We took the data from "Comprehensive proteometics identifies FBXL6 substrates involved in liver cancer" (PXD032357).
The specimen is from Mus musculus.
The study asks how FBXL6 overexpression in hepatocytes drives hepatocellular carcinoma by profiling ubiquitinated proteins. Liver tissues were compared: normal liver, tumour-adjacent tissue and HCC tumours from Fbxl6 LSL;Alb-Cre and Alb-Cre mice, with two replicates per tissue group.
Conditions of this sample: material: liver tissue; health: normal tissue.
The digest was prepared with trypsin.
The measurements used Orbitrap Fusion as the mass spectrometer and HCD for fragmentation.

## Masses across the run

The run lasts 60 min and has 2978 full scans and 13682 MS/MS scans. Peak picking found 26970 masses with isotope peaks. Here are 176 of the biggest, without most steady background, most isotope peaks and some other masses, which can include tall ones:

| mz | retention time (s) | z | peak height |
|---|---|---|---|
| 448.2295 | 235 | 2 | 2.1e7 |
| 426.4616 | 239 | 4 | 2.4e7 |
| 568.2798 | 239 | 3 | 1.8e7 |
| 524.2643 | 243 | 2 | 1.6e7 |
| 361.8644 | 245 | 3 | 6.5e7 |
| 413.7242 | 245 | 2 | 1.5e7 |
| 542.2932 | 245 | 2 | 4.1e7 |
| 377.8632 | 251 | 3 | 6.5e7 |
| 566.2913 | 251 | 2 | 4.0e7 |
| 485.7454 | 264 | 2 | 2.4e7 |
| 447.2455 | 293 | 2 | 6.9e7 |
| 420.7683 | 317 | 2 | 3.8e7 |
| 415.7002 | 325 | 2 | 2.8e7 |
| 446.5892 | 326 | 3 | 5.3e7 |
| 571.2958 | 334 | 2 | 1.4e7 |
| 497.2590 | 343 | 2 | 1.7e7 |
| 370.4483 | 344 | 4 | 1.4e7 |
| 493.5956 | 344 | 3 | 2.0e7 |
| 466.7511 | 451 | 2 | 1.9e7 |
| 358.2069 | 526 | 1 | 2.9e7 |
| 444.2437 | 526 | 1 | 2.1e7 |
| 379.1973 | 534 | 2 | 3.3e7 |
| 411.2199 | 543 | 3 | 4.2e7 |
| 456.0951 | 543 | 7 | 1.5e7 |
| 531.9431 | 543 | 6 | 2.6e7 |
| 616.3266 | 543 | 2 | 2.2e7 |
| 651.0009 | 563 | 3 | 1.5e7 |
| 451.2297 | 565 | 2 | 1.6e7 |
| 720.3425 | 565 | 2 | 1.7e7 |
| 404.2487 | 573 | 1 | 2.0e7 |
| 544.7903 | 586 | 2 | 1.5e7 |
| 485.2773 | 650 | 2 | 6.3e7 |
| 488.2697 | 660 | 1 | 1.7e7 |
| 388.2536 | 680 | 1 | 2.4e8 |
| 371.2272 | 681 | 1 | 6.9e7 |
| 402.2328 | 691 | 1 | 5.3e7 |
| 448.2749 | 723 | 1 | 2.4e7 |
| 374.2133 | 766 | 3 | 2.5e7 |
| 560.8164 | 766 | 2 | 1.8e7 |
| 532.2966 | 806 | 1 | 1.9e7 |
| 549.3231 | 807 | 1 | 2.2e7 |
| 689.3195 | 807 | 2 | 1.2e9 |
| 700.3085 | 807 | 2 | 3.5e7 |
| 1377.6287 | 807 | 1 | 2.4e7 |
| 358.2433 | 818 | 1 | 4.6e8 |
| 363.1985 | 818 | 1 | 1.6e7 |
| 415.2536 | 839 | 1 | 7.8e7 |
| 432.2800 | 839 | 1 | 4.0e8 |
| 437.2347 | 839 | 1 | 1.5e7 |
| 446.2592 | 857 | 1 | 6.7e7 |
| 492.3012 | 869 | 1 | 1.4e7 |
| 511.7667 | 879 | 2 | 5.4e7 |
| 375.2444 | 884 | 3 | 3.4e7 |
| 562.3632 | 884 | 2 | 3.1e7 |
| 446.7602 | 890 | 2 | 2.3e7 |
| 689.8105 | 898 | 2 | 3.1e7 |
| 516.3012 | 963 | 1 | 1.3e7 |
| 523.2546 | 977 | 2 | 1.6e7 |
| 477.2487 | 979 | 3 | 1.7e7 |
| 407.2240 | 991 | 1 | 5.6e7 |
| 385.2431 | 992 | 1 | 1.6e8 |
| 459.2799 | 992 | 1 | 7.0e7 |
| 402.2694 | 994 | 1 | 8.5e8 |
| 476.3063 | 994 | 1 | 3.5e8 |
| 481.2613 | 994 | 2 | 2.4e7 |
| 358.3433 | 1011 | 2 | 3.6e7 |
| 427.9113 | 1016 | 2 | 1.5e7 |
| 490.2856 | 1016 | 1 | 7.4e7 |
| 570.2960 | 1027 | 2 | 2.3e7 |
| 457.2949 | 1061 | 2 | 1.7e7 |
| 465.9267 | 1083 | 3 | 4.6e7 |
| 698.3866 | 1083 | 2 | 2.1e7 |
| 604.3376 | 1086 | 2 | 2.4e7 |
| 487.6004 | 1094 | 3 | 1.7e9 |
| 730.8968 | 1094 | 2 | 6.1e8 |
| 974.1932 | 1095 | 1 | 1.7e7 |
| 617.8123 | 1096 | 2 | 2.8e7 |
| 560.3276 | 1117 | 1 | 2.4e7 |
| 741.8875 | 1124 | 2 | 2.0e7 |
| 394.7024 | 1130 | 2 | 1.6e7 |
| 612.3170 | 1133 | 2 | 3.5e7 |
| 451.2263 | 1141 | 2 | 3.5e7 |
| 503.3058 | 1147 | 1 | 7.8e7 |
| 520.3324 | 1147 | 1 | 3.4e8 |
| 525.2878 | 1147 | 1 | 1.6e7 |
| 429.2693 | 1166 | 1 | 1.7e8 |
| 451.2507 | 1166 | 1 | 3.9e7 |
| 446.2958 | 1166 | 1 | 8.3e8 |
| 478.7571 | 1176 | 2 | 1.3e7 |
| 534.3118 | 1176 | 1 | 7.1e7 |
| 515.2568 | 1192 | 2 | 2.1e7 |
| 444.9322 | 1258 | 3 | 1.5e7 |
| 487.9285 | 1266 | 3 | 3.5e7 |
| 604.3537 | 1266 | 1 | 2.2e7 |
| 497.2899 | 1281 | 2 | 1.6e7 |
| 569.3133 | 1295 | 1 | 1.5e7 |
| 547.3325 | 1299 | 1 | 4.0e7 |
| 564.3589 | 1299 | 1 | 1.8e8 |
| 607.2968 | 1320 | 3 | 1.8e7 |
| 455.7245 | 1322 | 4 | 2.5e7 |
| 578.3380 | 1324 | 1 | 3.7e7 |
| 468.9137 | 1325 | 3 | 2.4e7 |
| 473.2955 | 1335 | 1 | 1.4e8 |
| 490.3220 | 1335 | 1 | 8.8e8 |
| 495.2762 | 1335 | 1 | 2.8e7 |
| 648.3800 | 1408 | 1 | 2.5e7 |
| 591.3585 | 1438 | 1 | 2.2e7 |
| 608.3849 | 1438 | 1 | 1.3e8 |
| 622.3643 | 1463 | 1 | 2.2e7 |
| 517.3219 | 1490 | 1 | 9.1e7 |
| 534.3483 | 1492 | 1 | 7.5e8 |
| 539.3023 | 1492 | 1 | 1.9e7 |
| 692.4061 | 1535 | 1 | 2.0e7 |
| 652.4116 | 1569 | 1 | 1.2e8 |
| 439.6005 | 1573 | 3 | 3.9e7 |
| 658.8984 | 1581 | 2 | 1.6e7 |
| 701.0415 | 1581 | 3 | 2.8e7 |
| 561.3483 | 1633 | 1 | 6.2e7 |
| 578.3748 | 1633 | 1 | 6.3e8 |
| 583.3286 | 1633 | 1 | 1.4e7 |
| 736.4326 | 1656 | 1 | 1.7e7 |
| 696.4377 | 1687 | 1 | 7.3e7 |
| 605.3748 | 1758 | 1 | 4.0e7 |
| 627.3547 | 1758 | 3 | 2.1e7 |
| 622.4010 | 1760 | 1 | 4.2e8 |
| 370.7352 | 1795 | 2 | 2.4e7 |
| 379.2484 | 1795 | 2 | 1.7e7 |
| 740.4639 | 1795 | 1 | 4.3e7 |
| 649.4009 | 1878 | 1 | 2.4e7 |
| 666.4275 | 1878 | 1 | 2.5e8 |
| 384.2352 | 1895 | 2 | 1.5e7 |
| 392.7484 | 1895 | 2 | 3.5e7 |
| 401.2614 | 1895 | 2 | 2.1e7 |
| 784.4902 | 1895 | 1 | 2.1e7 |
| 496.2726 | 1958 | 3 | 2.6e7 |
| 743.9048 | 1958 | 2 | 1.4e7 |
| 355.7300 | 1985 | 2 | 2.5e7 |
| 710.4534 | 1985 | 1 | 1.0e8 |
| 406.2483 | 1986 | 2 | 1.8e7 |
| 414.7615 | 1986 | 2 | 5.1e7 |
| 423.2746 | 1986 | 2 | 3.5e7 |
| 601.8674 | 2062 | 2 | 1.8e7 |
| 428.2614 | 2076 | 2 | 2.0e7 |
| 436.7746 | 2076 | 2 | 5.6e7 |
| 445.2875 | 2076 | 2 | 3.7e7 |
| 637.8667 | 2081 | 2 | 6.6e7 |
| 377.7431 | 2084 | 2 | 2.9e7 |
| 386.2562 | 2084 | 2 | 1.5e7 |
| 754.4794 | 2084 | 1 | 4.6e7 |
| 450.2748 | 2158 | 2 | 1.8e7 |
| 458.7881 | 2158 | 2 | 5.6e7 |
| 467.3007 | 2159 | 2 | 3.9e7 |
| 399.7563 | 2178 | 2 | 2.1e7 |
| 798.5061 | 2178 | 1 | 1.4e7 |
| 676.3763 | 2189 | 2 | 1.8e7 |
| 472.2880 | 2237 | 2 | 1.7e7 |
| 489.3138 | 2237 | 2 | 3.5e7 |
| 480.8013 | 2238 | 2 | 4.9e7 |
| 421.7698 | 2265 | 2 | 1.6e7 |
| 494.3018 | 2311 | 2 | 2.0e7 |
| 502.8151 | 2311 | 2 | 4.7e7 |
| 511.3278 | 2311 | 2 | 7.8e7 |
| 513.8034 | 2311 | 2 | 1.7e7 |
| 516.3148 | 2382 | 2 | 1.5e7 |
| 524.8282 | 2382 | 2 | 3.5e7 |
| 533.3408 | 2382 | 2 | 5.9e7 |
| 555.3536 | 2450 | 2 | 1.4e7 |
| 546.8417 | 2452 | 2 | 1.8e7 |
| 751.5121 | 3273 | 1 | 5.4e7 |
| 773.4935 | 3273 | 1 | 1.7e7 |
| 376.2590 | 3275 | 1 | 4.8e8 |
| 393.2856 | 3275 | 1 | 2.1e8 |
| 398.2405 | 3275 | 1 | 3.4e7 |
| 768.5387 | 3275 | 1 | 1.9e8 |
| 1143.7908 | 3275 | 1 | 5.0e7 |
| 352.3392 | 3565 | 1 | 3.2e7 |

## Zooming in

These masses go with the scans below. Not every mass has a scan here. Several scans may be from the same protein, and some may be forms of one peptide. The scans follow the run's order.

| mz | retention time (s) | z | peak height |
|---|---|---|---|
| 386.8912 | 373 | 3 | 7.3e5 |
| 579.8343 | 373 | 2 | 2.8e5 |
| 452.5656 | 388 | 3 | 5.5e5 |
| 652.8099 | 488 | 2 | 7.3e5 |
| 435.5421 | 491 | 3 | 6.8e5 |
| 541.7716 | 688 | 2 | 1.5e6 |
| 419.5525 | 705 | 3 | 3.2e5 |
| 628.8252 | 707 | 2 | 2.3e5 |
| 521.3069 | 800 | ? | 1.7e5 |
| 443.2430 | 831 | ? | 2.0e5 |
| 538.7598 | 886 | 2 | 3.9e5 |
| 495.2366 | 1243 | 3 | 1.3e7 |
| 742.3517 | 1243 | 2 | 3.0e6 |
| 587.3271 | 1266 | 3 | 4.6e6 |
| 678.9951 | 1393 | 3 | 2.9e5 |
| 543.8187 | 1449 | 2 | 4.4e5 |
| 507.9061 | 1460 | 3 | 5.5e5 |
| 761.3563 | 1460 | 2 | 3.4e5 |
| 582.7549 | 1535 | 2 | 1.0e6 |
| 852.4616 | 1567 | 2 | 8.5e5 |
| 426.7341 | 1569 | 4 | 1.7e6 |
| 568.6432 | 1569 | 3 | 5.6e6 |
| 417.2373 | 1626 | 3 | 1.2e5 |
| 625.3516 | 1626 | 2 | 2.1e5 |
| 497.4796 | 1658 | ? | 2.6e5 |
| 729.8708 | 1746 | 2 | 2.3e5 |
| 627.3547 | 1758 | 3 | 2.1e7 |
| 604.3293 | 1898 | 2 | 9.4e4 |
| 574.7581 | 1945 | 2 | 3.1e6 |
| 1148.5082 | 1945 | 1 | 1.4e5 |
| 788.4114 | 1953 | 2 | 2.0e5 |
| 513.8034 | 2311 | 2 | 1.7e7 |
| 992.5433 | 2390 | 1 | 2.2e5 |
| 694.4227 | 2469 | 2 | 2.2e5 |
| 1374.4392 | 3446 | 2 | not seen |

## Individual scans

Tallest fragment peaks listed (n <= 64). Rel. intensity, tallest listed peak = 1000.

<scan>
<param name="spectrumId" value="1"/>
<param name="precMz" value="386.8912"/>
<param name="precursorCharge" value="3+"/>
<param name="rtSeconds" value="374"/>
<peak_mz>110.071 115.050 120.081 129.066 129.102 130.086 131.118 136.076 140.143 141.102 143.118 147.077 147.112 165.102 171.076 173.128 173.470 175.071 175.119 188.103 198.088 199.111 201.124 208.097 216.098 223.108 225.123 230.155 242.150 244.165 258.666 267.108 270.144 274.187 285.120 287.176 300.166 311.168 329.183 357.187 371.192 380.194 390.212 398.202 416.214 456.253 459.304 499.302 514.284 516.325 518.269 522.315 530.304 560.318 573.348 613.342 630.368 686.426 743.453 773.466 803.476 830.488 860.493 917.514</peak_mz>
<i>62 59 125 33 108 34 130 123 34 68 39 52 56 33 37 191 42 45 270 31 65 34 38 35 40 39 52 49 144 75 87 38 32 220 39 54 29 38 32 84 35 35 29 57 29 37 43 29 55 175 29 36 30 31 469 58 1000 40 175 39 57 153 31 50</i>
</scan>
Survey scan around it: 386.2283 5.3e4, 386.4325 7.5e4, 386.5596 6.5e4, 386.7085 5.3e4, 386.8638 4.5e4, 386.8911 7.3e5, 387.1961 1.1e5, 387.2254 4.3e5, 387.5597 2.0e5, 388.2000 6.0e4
Likeliest peptide: IQSSLGGK(+114.04)VR (confidence 0.99)
Peak assignments: 115.050 (internal-GG), 147.077 (internal-SS-CO), 173.128 (internal-SL-CO), 175.071 (internal-SS), 175.119 (y1), 188.103 (internal-QS-CO), 198.088 (internal-QS-H2O), 201.124 (internal-SL), 216.098 (internal-QS), 225.123 (b2-NH3), 242.150 (b2), 258.666 (y3++), 274.187 (y2), 287.176 (y4++), 300.166 (internal-GK(+114.04)), 311.168 (b3-H2O), 329.183 (b3), 357.187 (internal-GGK(+114.04)), 398.202 (b4-H2O), 416.214 (b4), 456.253 (internal-GGK(+114.04)V), 499.302 (y3-NH3), 514.284 (y9-H2O++), 516.325 (y3), 573.348 (y4), 613.342 (y5-NH3), 630.368 (y5), 743.453 (y6), 830.488 (y7), 917.514 (y8)

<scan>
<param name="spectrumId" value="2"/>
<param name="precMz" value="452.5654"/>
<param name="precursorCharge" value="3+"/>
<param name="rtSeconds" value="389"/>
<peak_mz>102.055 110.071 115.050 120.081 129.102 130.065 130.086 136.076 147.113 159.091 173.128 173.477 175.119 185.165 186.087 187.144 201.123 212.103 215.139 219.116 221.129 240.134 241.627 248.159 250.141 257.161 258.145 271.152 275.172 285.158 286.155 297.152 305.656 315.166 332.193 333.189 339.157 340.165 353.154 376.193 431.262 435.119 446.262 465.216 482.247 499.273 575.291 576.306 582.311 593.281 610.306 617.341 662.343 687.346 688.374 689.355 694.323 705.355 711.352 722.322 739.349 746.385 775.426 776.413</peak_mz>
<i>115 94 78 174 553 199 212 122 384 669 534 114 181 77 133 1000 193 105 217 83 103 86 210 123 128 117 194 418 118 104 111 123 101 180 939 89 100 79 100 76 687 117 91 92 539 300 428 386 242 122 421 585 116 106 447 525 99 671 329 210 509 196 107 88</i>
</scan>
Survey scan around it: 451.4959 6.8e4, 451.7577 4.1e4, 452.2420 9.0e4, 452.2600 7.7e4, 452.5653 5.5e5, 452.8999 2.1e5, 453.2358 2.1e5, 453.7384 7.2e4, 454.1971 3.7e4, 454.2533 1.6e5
Likeliest peptide: GGRPNQEWVGQK (confidence 0.99)
Peak assignments: 102.055 (imm(E)), 115.050 (b2), 129.102 (y1-H2O), 130.086 (y1-NH3), 147.113 (y1), 159.091 (imm(W)), 186.087 (internal-GQ), 212.103 (internal-PN), 241.627 (b5++), 257.161 (y2-H2O), 258.145 (y2-NH3), 271.152 (b3), 275.172 (y2), 285.158 (internal-VGQ), 286.155 (internal-WV), 305.656 (b6++), 315.166 (y3-NH3), 332.193 (y3), 431.262 (y4), 465.216 (b5-NH3), 482.247 (b5), 582.311 (a6), 593.281 (b6-NH3), 610.306 (b6), 617.341 (y5), 711.352 (a7), 722.322 (b7-NH3), 739.349 (b7), 746.385 (y6)

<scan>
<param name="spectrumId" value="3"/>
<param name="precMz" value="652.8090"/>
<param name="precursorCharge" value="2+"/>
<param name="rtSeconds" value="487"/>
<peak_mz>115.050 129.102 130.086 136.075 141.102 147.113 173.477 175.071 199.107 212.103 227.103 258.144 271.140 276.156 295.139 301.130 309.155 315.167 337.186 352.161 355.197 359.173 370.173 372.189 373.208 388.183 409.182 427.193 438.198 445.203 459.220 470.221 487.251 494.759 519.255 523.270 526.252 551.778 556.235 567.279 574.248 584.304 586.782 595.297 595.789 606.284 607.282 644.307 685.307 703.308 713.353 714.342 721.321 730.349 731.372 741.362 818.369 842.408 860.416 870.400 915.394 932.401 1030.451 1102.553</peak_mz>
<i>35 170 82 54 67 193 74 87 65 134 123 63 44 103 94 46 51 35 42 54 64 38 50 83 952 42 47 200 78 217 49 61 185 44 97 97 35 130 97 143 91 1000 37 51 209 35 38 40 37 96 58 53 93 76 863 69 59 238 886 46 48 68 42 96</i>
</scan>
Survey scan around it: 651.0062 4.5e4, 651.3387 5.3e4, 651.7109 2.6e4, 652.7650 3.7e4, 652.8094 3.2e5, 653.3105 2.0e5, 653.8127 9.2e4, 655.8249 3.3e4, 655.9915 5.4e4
Likeliest peptide: DSK(+114.04)EFPNPEK (confidence 0.99)
Peak assignments: 129.102 (y1-H2O), 130.086 (y1-NH3), 147.113 (y1), 175.071 (a2), 199.107 (internal-PE-CO), 212.103 (internal-PN), 227.103 (internal-PE), 258.144 (y2-H2O), 276.156 (y2), 309.155 (internal-PNP), 355.197 (y3-H2O), 359.173 (internal-FPN), 372.189 (internal-K(+114.04)E), 373.208 (y3), 427.193 (b3-H2O), 438.198 (internal-PNPE), 445.203 (b3), 459.220 (internal-SK(+114.04)E), 470.221 (y4-NH3), 487.251 (y4), 519.255 (internal-K(+114.04)EF), 551.778 (y8++), 556.235 (b4-H2O), 567.279 (y5-NH3), 574.248 (b4), 584.304 (y5), 586.782 (y9-NH3++), 595.297 (y9++), 606.284 (internal-SK(+114.04)EF), 703.308 (b5-H2O), 714.342 (y6-NH3), 721.321 (b5), 731.372 (y6), 818.369 (b6), 842.408 (y7-H2O), 860.416 (y7), 1102.553 (y8)

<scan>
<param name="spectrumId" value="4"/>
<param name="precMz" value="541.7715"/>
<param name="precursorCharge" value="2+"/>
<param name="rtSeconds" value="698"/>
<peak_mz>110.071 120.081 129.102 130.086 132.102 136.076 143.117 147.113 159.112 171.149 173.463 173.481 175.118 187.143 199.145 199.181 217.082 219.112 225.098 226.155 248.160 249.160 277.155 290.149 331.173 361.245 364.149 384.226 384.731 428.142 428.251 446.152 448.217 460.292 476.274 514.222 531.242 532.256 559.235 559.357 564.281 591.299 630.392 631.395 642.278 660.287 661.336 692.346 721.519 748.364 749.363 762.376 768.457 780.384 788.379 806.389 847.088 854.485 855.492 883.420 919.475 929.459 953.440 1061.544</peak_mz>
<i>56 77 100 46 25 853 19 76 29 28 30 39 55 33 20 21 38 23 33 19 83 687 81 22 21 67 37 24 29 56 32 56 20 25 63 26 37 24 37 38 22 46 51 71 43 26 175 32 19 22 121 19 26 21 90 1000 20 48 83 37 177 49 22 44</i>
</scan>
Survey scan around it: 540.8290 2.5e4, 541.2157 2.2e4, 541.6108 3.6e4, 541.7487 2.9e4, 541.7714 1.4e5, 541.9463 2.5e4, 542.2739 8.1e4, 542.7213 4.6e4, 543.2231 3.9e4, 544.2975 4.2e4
Likeliest peptide: YLGGTDDLTK (confidence 0.99)
Peak assignments: 129.102 (y1-H2O), 130.086 (y1-NH3), 136.076 (imm(Y)), 147.113 (y1), 217.082 (internal-TD), 248.160 (y2), 249.160 (a2), 277.155 (b2), 361.245 (y3), 476.274 (y4), 591.299 (y5), 692.346 (y6), 749.363 (y7), 788.379 (y8-H2O), 806.389 (y8), 919.475 (y9)

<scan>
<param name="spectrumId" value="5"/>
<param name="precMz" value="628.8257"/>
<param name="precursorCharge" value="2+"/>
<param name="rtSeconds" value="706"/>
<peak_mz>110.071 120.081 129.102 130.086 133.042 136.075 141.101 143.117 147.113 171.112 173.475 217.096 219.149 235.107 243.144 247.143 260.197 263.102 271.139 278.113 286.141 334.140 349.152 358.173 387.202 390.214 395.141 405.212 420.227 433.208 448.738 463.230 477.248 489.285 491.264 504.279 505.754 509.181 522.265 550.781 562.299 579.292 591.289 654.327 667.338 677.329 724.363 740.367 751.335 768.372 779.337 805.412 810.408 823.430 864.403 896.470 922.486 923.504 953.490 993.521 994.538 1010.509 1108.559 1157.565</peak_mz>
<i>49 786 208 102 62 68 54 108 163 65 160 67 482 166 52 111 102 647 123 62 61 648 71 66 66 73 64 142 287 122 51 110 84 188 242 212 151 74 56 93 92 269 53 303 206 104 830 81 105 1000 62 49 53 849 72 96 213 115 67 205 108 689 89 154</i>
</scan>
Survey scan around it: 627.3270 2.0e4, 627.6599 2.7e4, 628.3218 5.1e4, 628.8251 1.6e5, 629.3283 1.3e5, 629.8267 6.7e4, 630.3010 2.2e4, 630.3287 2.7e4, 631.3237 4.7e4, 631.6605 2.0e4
Likeliest peptide: VFK(+114.04)NYAC(+57.02)IK (confidence 0.99)
Peak assignments: 120.081 (imm(F)), 129.102 (y1-H2O), 130.086 (y1-NH3), 133.042 (imm(C(cam))), 136.075 (imm(Y)), 147.113 (y1), 219.149 (a2), 235.107 (internal-YA), 247.143 (b2), 260.197 (y2), 278.113 (internal-NY), 349.152 (internal-NYA), 390.214 (internal-FK(+114.04)), 395.141 (internal-YAC(+57.02)), 420.227 (y3), 489.285 (b3), 491.264 (y4), 505.754 (y7++), 509.181 (internal-NYAC(+57.02)), 579.292 (y8++), 591.289 (internal-K(+114.04)NYA), 654.327 (y5), 751.335 (y6-NH3), 768.372 (y6), 1010.509 (y7), 1157.565 (y8)

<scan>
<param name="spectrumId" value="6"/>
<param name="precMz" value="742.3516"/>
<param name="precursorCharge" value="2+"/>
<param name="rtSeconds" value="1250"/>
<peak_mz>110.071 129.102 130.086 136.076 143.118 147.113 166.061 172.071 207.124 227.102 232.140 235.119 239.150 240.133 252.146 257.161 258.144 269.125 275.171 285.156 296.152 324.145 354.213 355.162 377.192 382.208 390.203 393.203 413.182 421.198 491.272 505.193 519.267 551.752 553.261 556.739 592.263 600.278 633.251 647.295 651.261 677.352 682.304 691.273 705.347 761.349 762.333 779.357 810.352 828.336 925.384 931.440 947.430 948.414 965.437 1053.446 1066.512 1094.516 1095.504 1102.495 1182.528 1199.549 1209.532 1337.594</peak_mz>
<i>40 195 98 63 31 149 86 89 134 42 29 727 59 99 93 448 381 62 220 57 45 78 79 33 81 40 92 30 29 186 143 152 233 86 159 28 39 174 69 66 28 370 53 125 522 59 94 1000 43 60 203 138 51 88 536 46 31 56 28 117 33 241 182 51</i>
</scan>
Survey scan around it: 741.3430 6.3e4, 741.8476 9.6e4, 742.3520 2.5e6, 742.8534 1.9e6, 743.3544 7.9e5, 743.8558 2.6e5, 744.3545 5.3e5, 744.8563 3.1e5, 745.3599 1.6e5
Likeliest peptide: GGGLPHWPEYDQK (confidence 0.99)
Peak assignments: 110.071 (imm(H)), 129.102 (y1-H2O), 130.086 (y1-NH3), 136.076 (imm(Y)), 147.113 (y1), 172.071 (b3), 207.124 (internal-PH-CO), 227.102 (internal-PE), 235.119 (internal-PH), 257.161 (y2-H2O), 258.144 (y2-NH3), 275.171 (y2), 285.156 (b4), 296.152 (internal-HW-CO), 324.145 (internal-HW), 354.213 (a5), 382.208 (b5), 413.182 (internal-WPE), 421.198 (internal-PHW), 491.272 (a6), 505.193 (internal-PEYD), 519.267 (b6), 551.752 (y8++), 553.261 (y4), 600.278 (y9++), 633.251 (internal-PEYDQ), 647.295 (internal-PHWPE), 677.352 (a7), 682.304 (y5), 705.347 (b7), 761.349 (y6-H2O), 762.333 (y6-NH3), 779.357 (y6), 810.352 (internal-PHWPEY), 931.440 (b9), 947.430 (y7-H2O), 948.414 (y7-NH3), 965.437 (y7), 1102.495 (y8), 1182.528 (y9-NH3), 1199.549 (y9), 1209.532 (b11), 1337.594 (b12)

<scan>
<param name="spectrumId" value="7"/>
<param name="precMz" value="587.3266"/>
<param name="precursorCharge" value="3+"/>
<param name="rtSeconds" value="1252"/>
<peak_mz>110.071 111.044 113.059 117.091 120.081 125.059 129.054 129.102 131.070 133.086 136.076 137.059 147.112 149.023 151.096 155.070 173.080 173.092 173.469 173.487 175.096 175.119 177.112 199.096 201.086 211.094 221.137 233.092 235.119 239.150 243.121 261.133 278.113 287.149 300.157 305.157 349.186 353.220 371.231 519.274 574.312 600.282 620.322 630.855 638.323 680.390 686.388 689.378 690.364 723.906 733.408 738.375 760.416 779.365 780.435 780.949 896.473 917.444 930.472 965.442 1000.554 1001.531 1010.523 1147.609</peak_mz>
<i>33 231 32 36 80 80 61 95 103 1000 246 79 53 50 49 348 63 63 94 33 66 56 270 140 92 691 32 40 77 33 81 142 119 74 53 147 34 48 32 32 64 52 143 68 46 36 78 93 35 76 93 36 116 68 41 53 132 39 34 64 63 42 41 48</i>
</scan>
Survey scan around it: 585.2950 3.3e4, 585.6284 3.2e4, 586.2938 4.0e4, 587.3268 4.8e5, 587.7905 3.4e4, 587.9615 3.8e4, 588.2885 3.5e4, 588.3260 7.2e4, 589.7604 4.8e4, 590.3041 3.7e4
Likeliest peptide: AELSVIFADKPEK(+114.04)AK (confidence 0.85)
Peak assignments: 120.081 (imm(F)), 129.102 (y1-H2O), 147.112 (y1), 173.092 (a2), 201.086 (b2), 574.312 (y9++), 630.855 (y10++), 680.390 (y11++), 686.388 (y5), 723.906 (y12++), 760.416 (b7), 780.435 (y13++), 1000.554 (y8), 1147.609 (y9)

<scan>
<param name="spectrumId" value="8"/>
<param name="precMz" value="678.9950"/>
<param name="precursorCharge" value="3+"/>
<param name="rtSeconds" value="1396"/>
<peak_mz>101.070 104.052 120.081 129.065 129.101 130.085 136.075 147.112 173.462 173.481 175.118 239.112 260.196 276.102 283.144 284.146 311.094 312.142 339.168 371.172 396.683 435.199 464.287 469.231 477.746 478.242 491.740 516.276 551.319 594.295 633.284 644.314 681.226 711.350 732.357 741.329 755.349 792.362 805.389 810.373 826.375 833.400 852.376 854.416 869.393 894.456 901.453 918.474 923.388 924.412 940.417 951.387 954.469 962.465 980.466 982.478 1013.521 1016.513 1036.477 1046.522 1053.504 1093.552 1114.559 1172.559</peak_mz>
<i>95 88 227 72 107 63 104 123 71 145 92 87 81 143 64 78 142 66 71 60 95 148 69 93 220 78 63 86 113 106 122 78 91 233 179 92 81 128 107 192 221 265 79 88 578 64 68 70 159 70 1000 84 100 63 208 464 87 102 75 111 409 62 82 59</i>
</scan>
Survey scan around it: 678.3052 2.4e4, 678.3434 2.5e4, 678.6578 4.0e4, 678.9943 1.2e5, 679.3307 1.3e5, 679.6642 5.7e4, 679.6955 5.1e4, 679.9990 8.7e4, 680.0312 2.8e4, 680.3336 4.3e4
Likeliest peptide: GAM(+15.99)ITHQNIINDC(+57.02)SGFIK (confidence 0.99)
Peak assignments: 101.070 (a2), 104.052 (imm(M)), 120.081 (imm(F)), 129.065 (b2), 129.101 (y1-H2O), 130.085 (y1-NH3), 147.112 (y1), 239.112 (internal-TH), 260.196 (y2), 276.102 (b3), 371.172 (b4-H2O), 435.199 (b8++), 464.287 (y4), 491.740 (b9++), 551.319 (y5), 711.350 (y6), 755.349 (b7), 805.389 (b8-CH4SO), 826.375 (y7), 852.376 (b8-NH3), 869.393 (b8), 918.474 (b9-CH4SO), 923.388 (y8-NH3), 940.417 (y8), 980.466 (y17-H2O++), 982.478 (b9), 1036.477 (y9-NH3), 1053.504 (y9)

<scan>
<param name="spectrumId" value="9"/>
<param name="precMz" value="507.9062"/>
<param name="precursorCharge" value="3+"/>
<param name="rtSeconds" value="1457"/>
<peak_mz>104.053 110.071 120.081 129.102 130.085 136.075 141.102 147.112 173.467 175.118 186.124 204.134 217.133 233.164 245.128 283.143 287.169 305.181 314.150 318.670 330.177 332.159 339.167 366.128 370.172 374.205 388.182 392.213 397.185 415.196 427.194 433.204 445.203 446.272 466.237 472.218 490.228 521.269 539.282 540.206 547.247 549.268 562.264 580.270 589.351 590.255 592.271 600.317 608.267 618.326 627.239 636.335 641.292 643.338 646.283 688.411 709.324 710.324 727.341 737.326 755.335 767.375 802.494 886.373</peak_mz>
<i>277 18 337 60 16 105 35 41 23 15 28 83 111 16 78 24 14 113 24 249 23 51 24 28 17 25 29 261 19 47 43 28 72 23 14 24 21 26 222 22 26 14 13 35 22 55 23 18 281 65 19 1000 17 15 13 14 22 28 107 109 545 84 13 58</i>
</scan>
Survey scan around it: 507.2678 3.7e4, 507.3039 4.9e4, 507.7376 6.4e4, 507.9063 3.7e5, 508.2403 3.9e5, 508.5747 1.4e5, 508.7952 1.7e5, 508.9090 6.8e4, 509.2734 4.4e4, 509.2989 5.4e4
Likeliest peptide: K(+114.04)SDYFMPFSTGK (confidence 0.99)
Peak assignments: 104.053 (imm(M)), 120.081 (imm(F)), 129.102 (y1-H2O), 130.085 (y1-NH3), 136.075 (imm(Y)), 147.112 (y1), 186.124 (y2-H2O), 204.134 (y2), 217.133 (internal-PF-CO), 245.128 (internal-PF), 287.169 (y3-H2O), 305.181 (y3), 314.150 (internal-PFS-H2O), 318.670 (y6++), 330.177 (b2), 332.159 (internal-PFS), 366.128 (internal-SDY), 374.205 (y4-H2O), 392.213 (y4), 427.194 (b3-H2O), 433.204 (internal-PFST), 445.203 (b3), 490.228 (internal-PFSTG), 521.269 (y5-H2O), 539.282 (y5), 580.270 (a4), 590.255 (b4-H2O), 608.267 (b4), 618.326 (y6-H2O), 636.335 (y6), 727.341 (a5), 737.326 (b5-H2O), 755.335 (b5), 767.375 (y7), 886.373 (b6)

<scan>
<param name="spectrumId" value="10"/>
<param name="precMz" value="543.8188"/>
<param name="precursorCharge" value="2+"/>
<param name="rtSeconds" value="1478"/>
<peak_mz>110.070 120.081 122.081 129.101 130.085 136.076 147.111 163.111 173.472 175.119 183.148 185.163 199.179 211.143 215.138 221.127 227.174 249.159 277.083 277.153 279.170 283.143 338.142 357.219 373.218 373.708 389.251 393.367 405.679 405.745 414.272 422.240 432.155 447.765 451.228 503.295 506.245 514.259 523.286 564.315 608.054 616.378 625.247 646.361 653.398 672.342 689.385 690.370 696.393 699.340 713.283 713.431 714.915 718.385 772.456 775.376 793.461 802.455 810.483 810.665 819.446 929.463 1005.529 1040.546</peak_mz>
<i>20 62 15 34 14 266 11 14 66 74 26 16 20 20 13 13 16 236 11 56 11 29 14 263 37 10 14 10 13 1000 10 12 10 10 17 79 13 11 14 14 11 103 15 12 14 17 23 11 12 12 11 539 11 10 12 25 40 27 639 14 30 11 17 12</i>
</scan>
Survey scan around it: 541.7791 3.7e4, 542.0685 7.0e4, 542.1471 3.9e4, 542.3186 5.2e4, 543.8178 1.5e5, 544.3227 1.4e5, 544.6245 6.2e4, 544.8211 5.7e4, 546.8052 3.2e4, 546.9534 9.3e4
Likeliest peptide: LYPPLNTIR (confidence 0.99)
Peak assignments: 136.076 (imm(Y)), 175.119 (y1), 183.148 (internal-PL-CO), 211.143 (internal-PL), 215.138 (internal-TI), 249.159 (a2), 277.153 (b2), 357.219 (y6++), 389.251 (y3), 405.745 (y7++), 422.240 (internal-PPLN), 503.295 (y4), 523.286 (internal-PPLNT), 616.378 (y5), 713.431 (y6), 793.461 (y7-NH3), 810.483 (y7)

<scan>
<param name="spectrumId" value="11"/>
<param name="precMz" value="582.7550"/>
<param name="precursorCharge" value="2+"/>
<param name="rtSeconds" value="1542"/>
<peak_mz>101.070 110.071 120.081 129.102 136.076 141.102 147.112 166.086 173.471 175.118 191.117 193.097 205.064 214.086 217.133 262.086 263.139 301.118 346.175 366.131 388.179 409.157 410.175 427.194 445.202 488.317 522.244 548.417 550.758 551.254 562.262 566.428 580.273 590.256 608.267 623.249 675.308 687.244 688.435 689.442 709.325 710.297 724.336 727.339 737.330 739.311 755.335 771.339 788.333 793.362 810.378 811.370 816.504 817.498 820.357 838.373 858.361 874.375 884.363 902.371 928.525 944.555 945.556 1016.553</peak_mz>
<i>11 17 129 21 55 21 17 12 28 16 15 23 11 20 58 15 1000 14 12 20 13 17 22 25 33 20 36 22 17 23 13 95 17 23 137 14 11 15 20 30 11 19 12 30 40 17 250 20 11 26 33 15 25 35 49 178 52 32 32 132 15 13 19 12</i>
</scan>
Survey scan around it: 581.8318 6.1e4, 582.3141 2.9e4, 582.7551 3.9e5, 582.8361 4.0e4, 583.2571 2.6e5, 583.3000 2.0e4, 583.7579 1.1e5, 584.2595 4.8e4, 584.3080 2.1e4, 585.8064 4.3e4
Against scan 9, this peptide measures about 357.20 Da lighter. Recurring here: that scan's b3, b4 and b5. Shifted by that mass: scan 9's y7 to 410.175 (y3 here).
Likeliest peptide: K(+114.04)SDYFM(+15.99)PF (confidence 0.99)
Peak assignments: 120.081 (imm(F)), 136.076 (imm(Y)), 166.086 (y1), 263.139 (y2), 346.175 (y3-CH4SO), 366.131 (internal-SDY), 410.175 (y3), 427.194 (b3-H2O), 445.202 (b3), 550.758 (prec-CH4SO++), 580.273 (a4), 590.256 (b4-H2O), 608.267 (b4), 727.339 (a5), 737.330 (b5-H2O), 755.335 (b5), 771.339 (y6-CH4SO), 838.373 (b6-CH4SO), 858.361 (y7-CH4SO), 874.375 (a6), 884.363 (b6-H2O), 902.371 (b6)

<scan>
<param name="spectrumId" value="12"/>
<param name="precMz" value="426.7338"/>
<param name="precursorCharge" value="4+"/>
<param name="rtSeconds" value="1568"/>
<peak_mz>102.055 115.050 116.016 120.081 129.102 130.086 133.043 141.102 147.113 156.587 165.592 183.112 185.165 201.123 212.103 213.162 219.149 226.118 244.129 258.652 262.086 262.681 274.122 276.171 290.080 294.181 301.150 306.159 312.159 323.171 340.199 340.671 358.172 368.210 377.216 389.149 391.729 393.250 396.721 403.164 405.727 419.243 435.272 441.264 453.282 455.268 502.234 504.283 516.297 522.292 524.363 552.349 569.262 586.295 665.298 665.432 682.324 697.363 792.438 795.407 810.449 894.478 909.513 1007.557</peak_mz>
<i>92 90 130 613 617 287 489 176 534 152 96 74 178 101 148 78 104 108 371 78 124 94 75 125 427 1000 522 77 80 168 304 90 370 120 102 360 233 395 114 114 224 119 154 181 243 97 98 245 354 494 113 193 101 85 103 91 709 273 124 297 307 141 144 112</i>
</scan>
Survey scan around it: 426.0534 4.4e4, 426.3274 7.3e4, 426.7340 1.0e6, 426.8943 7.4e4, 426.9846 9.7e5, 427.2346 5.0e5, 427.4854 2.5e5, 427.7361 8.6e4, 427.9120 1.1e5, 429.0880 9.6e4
Likeliest peptide: K(+114.04)DPNKLVLC(+57.02)EVFK (confidence 0.60); alternatively KDPNK(+114.04)LVLC(+57.02)EVFK (confidence 0.40)
Peak assignments (top candidate): 102.055 (imm(E)), 120.081 (imm(F)), 129.102 (y1-H2O), 130.086 (y1-NH3), 133.043 (imm(C(cam))), 147.113 (y1), 185.165 (internal-LV-CO), 212.103 (internal-PN), 213.162 (internal-LV), 262.086 (internal-C(+57.02)E-CO), 274.122 (internal-LC(+57.02)), 276.171 (y2-H2O), 290.080 (internal-C(+57.02)E), 294.181 (y2), 340.199 (internal-PNK), 340.671 (b5-NH3++), 358.172 (b2), 389.149 (internal-C(+57.02)EV), 393.250 (y3), 396.721 (b6-H2O++), 403.164 (internal-LC(+57.02)E), 405.727 (b6++), 453.282 (internal-PNKL), 502.234 (internal-VLC(+57.02)E), 504.283 (y8++), 522.292 (y4), 552.349 (internal-PNKLV), 569.262 (b4), 665.298 (y5-NH3), 665.432 (internal-PNKLVL), 682.324 (y5), 697.363 (b5), 792.438 (b6-H2O), 795.407 (y6), 810.449 (b6), 894.478 (y7), 909.513 (b7), 1007.557 (y8)

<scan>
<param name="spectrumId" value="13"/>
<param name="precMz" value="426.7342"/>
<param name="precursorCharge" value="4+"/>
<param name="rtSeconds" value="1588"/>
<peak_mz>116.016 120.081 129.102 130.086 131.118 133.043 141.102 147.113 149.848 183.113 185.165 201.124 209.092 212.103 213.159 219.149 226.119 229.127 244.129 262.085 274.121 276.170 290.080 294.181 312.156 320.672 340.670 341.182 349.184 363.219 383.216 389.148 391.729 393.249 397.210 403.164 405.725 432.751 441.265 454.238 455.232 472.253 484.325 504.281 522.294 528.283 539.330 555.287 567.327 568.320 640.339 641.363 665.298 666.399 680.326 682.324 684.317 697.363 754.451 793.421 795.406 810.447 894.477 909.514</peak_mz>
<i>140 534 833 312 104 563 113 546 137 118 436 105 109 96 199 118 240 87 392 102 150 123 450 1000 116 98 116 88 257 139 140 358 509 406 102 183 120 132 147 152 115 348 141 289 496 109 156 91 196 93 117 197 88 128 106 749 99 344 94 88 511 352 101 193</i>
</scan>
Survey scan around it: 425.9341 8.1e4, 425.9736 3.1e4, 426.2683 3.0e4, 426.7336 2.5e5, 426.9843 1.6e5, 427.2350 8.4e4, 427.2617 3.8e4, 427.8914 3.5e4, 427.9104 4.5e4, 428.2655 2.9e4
Likeliest peptide: KDPNK(+114.04)LVLC(+57.02)EVFK (confidence 0.98)
Peak assignments: 120.081 (imm(F)), 129.102 (y1-H2O), 130.086 (y1-NH3), 133.043 (imm(C(cam))), 147.113 (y1), 185.165 (internal-LV-CO), 212.103 (internal-PN), 213.159 (internal-LV), 226.119 (b2-H2O), 244.129 (b2), 262.085 (internal-C(+57.02)E-CO), 274.121 (internal-LC(+57.02)), 276.170 (y2-H2O), 290.080 (internal-C(+57.02)E), 294.181 (y2), 340.670 (b5-NH3++), 341.182 (b3), 349.184 (b5++), 389.148 (internal-C(+57.02)EV), 393.249 (y3), 397.210 (b6-NH3++), 403.164 (internal-LC(+57.02)E), 405.725 (b6++), 454.238 (internal-PNK(+114.04)), 504.281 (y8++), 522.294 (y4), 567.327 (internal-PNK(+114.04)L), 665.298 (y5-NH3), 682.324 (y5), 697.363 (b5), 793.421 (b6-NH3), 795.406 (y6), 810.447 (b6), 894.477 (y7), 909.514 (b7)

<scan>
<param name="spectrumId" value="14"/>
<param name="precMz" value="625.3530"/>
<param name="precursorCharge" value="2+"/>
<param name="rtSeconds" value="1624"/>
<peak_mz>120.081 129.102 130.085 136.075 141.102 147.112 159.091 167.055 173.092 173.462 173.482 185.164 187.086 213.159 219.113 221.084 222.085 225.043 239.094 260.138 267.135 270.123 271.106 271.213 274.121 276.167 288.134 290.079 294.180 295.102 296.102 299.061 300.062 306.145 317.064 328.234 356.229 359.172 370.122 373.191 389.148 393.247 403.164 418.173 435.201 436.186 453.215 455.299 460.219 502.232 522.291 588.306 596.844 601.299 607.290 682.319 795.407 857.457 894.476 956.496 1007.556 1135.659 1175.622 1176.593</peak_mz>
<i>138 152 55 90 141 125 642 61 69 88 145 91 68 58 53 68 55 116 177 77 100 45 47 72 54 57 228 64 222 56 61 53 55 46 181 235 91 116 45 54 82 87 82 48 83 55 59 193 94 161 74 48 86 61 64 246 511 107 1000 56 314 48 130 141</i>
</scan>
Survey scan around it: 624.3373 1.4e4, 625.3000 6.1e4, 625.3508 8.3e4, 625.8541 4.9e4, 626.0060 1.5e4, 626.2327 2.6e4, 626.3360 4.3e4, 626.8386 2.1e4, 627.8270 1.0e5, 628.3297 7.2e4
Against scan 13, this peptide measures about 454.22 Da lighter. Shared peaks include scan 13's y1, y2, y3, y4, y5, y6 and y7. Moved by the same mass: scan 13's b6 to 356.229 (b3 here), b7 to 455.299 (b4 here).
Likeliest peptide: NKLVLC(+57.02)EVFK (confidence 0.99)
Peak assignments: 120.081 (imm(F)), 129.102 (y1-H2O), 130.085 (y1-NH3), 147.112 (y1), 185.164 (internal-LV-CO), 213.159 (internal-LV), 274.121 (internal-LC(+57.02)), 290.079 (internal-C(+57.02)E), 294.180 (y2), 328.234 (a3), 356.229 (b3), 373.191 (internal-VLC(+57.02)), 389.148 (internal-C(+57.02)EV), 393.247 (y3), 403.164 (internal-LC(+57.02)E), 455.299 (b4), 502.232 (internal-VLC(+57.02)E), 522.291 (y4), 682.319 (y5), 795.407 (y6), 857.457 (b7), 894.476 (y7), 1007.556 (y8), 1135.659 (y9)

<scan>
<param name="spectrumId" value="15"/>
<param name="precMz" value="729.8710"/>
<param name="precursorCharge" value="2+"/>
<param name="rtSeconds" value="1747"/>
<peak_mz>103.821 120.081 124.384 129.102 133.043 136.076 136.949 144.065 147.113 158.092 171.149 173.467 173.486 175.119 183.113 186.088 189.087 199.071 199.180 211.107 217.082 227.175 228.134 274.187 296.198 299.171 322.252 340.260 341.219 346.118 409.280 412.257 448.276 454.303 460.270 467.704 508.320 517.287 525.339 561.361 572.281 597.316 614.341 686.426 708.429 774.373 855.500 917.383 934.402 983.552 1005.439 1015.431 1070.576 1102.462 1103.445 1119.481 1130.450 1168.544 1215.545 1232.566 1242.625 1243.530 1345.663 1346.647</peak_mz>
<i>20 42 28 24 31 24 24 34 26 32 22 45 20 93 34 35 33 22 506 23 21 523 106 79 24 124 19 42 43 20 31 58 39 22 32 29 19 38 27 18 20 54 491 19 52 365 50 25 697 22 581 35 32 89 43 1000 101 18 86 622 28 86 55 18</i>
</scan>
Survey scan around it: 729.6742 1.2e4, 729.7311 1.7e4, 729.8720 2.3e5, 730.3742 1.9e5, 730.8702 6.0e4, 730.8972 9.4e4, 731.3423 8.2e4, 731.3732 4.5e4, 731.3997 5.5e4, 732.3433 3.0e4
Likeliest peptide: ILLNAC(+57.02)C(+57.02)PGWVR (confidence 0.99)
Peak assignments: 133.043 (imm(C(cam))), 158.092 (y1-NH3), 175.119 (y1), 186.088 (internal-NA), 199.180 (a2), 227.175 (b2), 228.134 (internal-LN), 274.187 (y2), 299.171 (internal-LNA), 322.252 (b3-H2O), 340.260 (b3), 341.219 (internal-LLN), 346.118 (internal-NAC(+57.02)), 412.257 (internal-LLNA), 454.303 (b4), 460.270 (y3), 467.704 (y7++), 517.287 (y4), 525.339 (b5), 597.316 (y5-NH3), 614.341 (y5), 774.373 (y6), 917.383 (y7-NH3), 934.402 (y7), 1005.439 (y8), 1102.462 (y9-NH3), 1119.481 (y9), 1215.545 (y10-NH3), 1232.566 (y10)

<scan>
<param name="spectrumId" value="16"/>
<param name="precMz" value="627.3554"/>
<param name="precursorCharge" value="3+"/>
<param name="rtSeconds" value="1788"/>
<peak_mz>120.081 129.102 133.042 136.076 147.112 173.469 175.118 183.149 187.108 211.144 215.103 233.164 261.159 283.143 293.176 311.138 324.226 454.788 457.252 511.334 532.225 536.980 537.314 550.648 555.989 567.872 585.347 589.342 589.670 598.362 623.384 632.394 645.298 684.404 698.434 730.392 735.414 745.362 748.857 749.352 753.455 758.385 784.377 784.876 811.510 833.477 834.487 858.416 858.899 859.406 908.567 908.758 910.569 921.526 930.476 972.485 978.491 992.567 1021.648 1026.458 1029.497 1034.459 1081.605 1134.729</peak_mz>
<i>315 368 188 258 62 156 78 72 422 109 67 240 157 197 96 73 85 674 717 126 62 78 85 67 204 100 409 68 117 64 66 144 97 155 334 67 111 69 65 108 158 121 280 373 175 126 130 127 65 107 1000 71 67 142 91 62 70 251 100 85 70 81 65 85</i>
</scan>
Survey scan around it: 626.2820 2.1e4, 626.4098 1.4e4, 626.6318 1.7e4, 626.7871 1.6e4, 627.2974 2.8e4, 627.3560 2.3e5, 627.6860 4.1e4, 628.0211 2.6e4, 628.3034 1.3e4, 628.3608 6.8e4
Likeliest peptide: DVC(+57.02)K(+114.04)ELLPLIKPQGR (confidence 0.90)
Peak assignments: 133.042 (imm(C(cam))), 175.118 (y1), 183.149 (internal-LP-CO), 187.108 (a2), 211.144 (internal-LP), 215.103 (b2), 283.143 (internal-PQG), 293.176 (y5++), 324.226 (internal-LLP), 454.788 (y8++), 457.252 (y4), 511.334 (y9++), 555.989 (y13+++), 567.872 (y10++), 585.347 (y5), 623.384 (y11-H2O++), 632.394 (y11++), 645.298 (internal-C(+57.02)K(+114.04)EL), 698.434 (y6), 753.455 (y12++), 811.510 (y7), 833.477 (y13++), 859.406 (b6), 908.567 (y8), 972.485 (b7), 1021.648 (y9), 1134.729 (y10)

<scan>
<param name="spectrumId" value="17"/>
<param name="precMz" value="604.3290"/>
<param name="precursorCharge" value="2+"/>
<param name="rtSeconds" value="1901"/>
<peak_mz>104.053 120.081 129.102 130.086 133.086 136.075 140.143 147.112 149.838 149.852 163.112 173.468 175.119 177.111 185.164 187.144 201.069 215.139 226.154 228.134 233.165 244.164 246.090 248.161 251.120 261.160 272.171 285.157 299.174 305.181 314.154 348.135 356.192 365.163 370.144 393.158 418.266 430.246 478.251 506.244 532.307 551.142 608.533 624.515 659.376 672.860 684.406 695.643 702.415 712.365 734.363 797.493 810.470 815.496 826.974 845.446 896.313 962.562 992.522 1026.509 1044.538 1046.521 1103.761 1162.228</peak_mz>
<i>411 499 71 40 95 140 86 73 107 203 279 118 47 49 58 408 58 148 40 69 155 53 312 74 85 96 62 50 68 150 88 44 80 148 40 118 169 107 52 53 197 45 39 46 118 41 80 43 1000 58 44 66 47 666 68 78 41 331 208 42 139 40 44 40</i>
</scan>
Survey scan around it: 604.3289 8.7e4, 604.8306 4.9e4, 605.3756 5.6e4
Likeliest peptide: GGMFLVANLGTK (confidence 0.99)
Peak assignments: 104.053 (imm(M)), 120.081 (imm(F)), 129.102 (y1-H2O), 130.086 (y1-NH3), 147.112 (y1), 228.134 (internal-NL), 233.165 (internal-FL-CO), 246.090 (b3), 248.161 (y2), 261.160 (internal-FL), 285.157 (internal-VAN), 305.181 (y3), 356.192 (internal-ANLG), 365.163 (a4), 393.158 (b4), 418.266 (y4), 506.244 (b5), 532.307 (y5), 684.406 (y7-H2O), 702.415 (y7), 797.493 (y8-H2O), 815.496 (y8), 962.562 (y9)

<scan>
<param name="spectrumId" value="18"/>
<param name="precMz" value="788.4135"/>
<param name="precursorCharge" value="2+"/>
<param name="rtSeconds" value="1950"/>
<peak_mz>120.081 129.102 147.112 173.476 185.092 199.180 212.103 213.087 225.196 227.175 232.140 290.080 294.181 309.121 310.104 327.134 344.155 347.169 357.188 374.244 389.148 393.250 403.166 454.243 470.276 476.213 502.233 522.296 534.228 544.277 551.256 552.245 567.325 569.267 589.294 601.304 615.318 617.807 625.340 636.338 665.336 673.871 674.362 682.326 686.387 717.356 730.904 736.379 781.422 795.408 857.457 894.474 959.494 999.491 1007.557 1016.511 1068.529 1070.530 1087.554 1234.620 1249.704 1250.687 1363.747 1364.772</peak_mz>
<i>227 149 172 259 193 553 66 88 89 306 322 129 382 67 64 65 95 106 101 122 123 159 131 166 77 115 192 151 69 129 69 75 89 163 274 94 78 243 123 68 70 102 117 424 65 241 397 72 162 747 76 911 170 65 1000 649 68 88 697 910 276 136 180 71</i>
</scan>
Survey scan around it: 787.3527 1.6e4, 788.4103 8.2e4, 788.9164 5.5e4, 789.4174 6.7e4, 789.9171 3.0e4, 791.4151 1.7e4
Against scan 13, this peptide measures about 128.10 Da lighter. The peaks in common include scan 13's y1, y2, y3, y4, y5, y6 and y7. Moved by the same mass: that scan's b3 to 213.087 (b2 here), b5 to 569.267 (b4 here), b7 to 781.422 (b6 here).
Likeliest peptide: DPNK(+114.04)LVLC(+57.02)EVFK (confidence 0.99)
Peak assignments: 120.081 (imm(F)), 129.102 (y1-H2O), 147.112 (y1), 185.092 (a2), 212.103 (internal-PN), 213.087 (b2), 290.080 (internal-C(+57.02)E), 294.181 (y2), 309.121 (b3-H2O), 310.104 (b3-NH3), 327.134 (b3), 357.188 (internal-NK(+114.04)), 389.148 (internal-C(+57.02)EV), 393.250 (y3), 403.166 (internal-LC(+57.02)E), 454.243 (internal-PNK(+114.04)), 470.276 (internal-NK(+114.04)L), 502.233 (internal-VLC(+57.02)E), 522.296 (y4), 551.256 (b4-H2O), 552.245 (b4-NH3), 567.325 (internal-PNK(+114.04)L), 569.267 (b4), 625.340 (y9++), 665.336 (b5-NH3), 673.871 (y10-NH3++), 682.326 (y5), 730.904 (y11++), 781.422 (b6), 795.408 (y6), 894.474 (y7), 1007.557 (y8), 1249.704 (y9), 1363.747 (y10)

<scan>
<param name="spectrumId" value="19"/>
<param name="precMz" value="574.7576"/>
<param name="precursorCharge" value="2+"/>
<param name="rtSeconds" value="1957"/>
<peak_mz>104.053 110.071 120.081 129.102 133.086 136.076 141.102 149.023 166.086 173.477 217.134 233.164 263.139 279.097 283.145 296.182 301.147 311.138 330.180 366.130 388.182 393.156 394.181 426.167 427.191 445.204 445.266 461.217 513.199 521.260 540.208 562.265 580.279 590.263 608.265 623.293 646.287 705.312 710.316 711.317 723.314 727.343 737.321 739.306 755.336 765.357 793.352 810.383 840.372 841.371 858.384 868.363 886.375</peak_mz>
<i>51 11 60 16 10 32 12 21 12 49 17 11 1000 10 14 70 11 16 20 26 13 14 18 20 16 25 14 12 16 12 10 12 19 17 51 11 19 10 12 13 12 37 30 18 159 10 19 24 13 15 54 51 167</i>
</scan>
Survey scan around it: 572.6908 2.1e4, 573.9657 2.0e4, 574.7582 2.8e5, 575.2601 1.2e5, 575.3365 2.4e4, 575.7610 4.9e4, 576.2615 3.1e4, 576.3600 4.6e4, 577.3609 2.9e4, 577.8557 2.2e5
Relative to scan 11, this peptide measures about 15.99 Da lighter. Recurring here: scan 11's b3, b4, b5, y1 and y2. Moved by the same mass: scan 11's b6 to 886.375, y3 to 394.181.
Likeliest peptide: K(+114.04)SDYFMPF (confidence 0.99)
Peak assignments: 104.053 (imm(M)), 120.081 (imm(F)), 136.076 (imm(Y)), 166.086 (y1), 263.139 (y2), 279.097 (internal-DY), 283.145 (internal-YF-CO), 311.138 (internal-YF), 330.180 (b2), 366.130 (internal-SDY), 394.181 (y3), 426.167 (internal-DYF), 427.191 (b3-H2O), 445.204 (b3), 513.199 (internal-SDYF), 590.263 (b4-H2O), 608.265 (b4), 727.343 (a5), 737.321 (b5-H2O), 755.336 (b5), 858.384 (a6), 868.363 (b6-H2O), 886.375 (b6)

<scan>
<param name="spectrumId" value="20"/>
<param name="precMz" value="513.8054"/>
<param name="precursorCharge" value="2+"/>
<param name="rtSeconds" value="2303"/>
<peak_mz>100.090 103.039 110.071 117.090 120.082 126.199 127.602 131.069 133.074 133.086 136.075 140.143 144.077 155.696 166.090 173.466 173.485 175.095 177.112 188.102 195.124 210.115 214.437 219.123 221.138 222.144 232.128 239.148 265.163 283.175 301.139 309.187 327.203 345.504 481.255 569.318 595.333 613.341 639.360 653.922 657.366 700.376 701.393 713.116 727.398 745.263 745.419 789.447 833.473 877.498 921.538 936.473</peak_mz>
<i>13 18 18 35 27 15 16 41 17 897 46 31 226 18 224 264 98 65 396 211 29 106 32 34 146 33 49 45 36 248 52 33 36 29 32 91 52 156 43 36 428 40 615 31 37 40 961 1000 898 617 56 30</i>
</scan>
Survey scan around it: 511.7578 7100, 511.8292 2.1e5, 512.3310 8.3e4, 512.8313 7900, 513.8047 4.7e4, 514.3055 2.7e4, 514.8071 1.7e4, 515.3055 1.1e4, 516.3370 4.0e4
Likeliest peptide: no peptide assigned

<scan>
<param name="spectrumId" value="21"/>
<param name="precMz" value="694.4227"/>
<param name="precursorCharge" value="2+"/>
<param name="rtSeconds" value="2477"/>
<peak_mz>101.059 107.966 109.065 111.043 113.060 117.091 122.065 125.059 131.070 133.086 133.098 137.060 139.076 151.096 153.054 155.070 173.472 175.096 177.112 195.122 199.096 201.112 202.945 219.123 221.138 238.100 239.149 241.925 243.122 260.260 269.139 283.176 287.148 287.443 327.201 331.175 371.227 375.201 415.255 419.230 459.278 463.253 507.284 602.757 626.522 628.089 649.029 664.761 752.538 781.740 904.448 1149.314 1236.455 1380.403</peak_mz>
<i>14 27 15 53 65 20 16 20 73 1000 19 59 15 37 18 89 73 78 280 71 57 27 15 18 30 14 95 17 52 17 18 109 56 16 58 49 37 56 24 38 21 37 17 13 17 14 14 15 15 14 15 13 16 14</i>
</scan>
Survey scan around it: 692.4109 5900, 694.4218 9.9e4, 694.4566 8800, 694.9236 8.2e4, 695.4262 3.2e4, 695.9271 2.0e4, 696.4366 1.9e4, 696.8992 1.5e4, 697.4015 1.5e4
Likeliest peptide: not identified

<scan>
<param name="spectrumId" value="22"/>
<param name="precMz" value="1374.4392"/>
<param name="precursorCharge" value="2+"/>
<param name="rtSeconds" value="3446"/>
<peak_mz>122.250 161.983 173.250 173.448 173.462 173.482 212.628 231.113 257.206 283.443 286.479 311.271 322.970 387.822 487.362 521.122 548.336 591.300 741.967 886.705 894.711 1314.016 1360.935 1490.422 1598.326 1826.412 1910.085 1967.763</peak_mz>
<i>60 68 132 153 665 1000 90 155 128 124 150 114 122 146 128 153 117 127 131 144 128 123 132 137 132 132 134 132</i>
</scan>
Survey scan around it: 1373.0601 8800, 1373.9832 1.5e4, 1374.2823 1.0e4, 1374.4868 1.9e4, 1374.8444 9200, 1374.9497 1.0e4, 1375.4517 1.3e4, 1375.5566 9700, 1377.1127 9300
Likeliest peptide: unknown

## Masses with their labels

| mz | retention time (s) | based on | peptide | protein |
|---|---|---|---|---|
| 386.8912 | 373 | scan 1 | IQSSLGGK(+114.04)VR | Acsl1 |
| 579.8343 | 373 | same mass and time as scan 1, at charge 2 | IQSSLGGK(+114.04)VR | Acsl1 |
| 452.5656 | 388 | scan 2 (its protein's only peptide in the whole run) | GGRPNQEWVGQK | Atpsckmt (rests on one peptide) |
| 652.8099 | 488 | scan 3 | DSK(+114.04)EFPNPEK | Cyp2c50 (or a close relative) |
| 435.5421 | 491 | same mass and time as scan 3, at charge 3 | DSK(+114.04)EFPNPEK | Cyp2c50 (or a close relative) |
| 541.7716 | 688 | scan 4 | YLGGTDDLTK | Ces1d |
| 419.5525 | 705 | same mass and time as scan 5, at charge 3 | VFK(+114.04)NYAC(+57.02)IK | Cyp2c50 |
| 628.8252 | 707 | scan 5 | VFK(+114.04)NYAC(+57.02)IK | Cyp2c50 |
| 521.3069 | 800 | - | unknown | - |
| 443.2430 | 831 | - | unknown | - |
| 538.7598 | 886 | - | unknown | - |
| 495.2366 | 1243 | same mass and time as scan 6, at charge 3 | GGGLPHWPEYDQK | Ces1d |
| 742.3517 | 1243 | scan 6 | GGGLPHWPEYDQK | Ces1d |
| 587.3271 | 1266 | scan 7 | AELSVIFADKPEK(+114.04)AK | Acsl1 |
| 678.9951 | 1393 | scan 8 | GAM(+15.99)ITHQNIINDC(+57.02)SGFIK | Acsl1 |
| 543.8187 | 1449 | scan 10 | LYPPLNTIR | Me1 |
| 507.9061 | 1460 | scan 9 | K(+114.04)SDYFMPFSTGK | Cyp2c50 (or a close relative) |
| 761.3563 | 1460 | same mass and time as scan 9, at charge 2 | K(+114.04)SDYFMPFSTGK | Cyp2c50 (or a close relative) |
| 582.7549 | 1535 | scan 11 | K(+114.04)SDYFM(+15.99)PF | Cyp2c50 (or a close relative) |
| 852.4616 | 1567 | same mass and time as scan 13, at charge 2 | KDPNK(+114.04)LVLC(+57.02)EVFK | Glul |
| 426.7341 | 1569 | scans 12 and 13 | KDPNK(+114.04)LVLC(+57.02)EVFK | Glul |
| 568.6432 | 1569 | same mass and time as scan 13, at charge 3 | KDPNK(+114.04)LVLC(+57.02)EVFK | Glul |
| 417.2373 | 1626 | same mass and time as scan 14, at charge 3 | NKLVLC(+57.02)EVFK | Glul |
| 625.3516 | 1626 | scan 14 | NKLVLC(+57.02)EVFK | Glul |
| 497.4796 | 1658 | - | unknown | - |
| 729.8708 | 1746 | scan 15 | ILLNAC(+57.02)C(+57.02)PGWVR | Cbr1 |
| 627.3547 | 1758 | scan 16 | DVC(+57.02)K(+114.04)ELLPLIKPQGR | Cbr1 |
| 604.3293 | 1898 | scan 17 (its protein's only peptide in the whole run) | GGMFLVANLGTK | Btd (rests on one peptide) |
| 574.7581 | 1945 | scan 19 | K(+114.04)SDYFMPF | Cyp2c50 (or a close relative) |
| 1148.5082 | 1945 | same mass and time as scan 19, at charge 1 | K(+114.04)SDYFMPF | Cyp2c50 (or a close relative) |
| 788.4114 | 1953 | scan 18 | DPNK(+114.04)LVLC(+57.02)EVFK | Glul |
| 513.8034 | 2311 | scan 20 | probably a PEG-type polymer or detergent, in a series 44.026 Da apart in neutral mass | - |
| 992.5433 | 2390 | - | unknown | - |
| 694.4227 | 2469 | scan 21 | unknown | - |
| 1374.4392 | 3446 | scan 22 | unknown | - |

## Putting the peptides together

- Scans 1, 7 and 8: 3 peptides of Long-chain-fatty-acid--CoA ligase 1 (Acsl1, P41216). These scans cover residues 194-208, 286-303 and 421-430 of its 699 residues.
- Scans 3, 5, 9, 11 and 19: 4 peptides of Cytochrome P450 2C50 (Cyp2c50, Q91X77). These scans cover residues 233-241, 397-406 and 421-432 of its 490 residues. 3 of the peptides could also come from a close relative.
- Scans 4 and 6: 2 peptides of Carboxylesterase 1D (Ces1d, Q8VCT4). These scans cover residues 401-410 and 509-521 of its 565 residues.
- Scans 12, 13, 14 and 18: 3 peptides of Glutamine synthetase (Glul, P15105). These scans cover residues 91-103 of its 373 residues.
- Scans 15 and 16: 2 peptides of Carbonyl reductase [NADPH] 1 (Cbr1, P48758). These scans cover residues 120-134 and 221-232 of its 277 residues.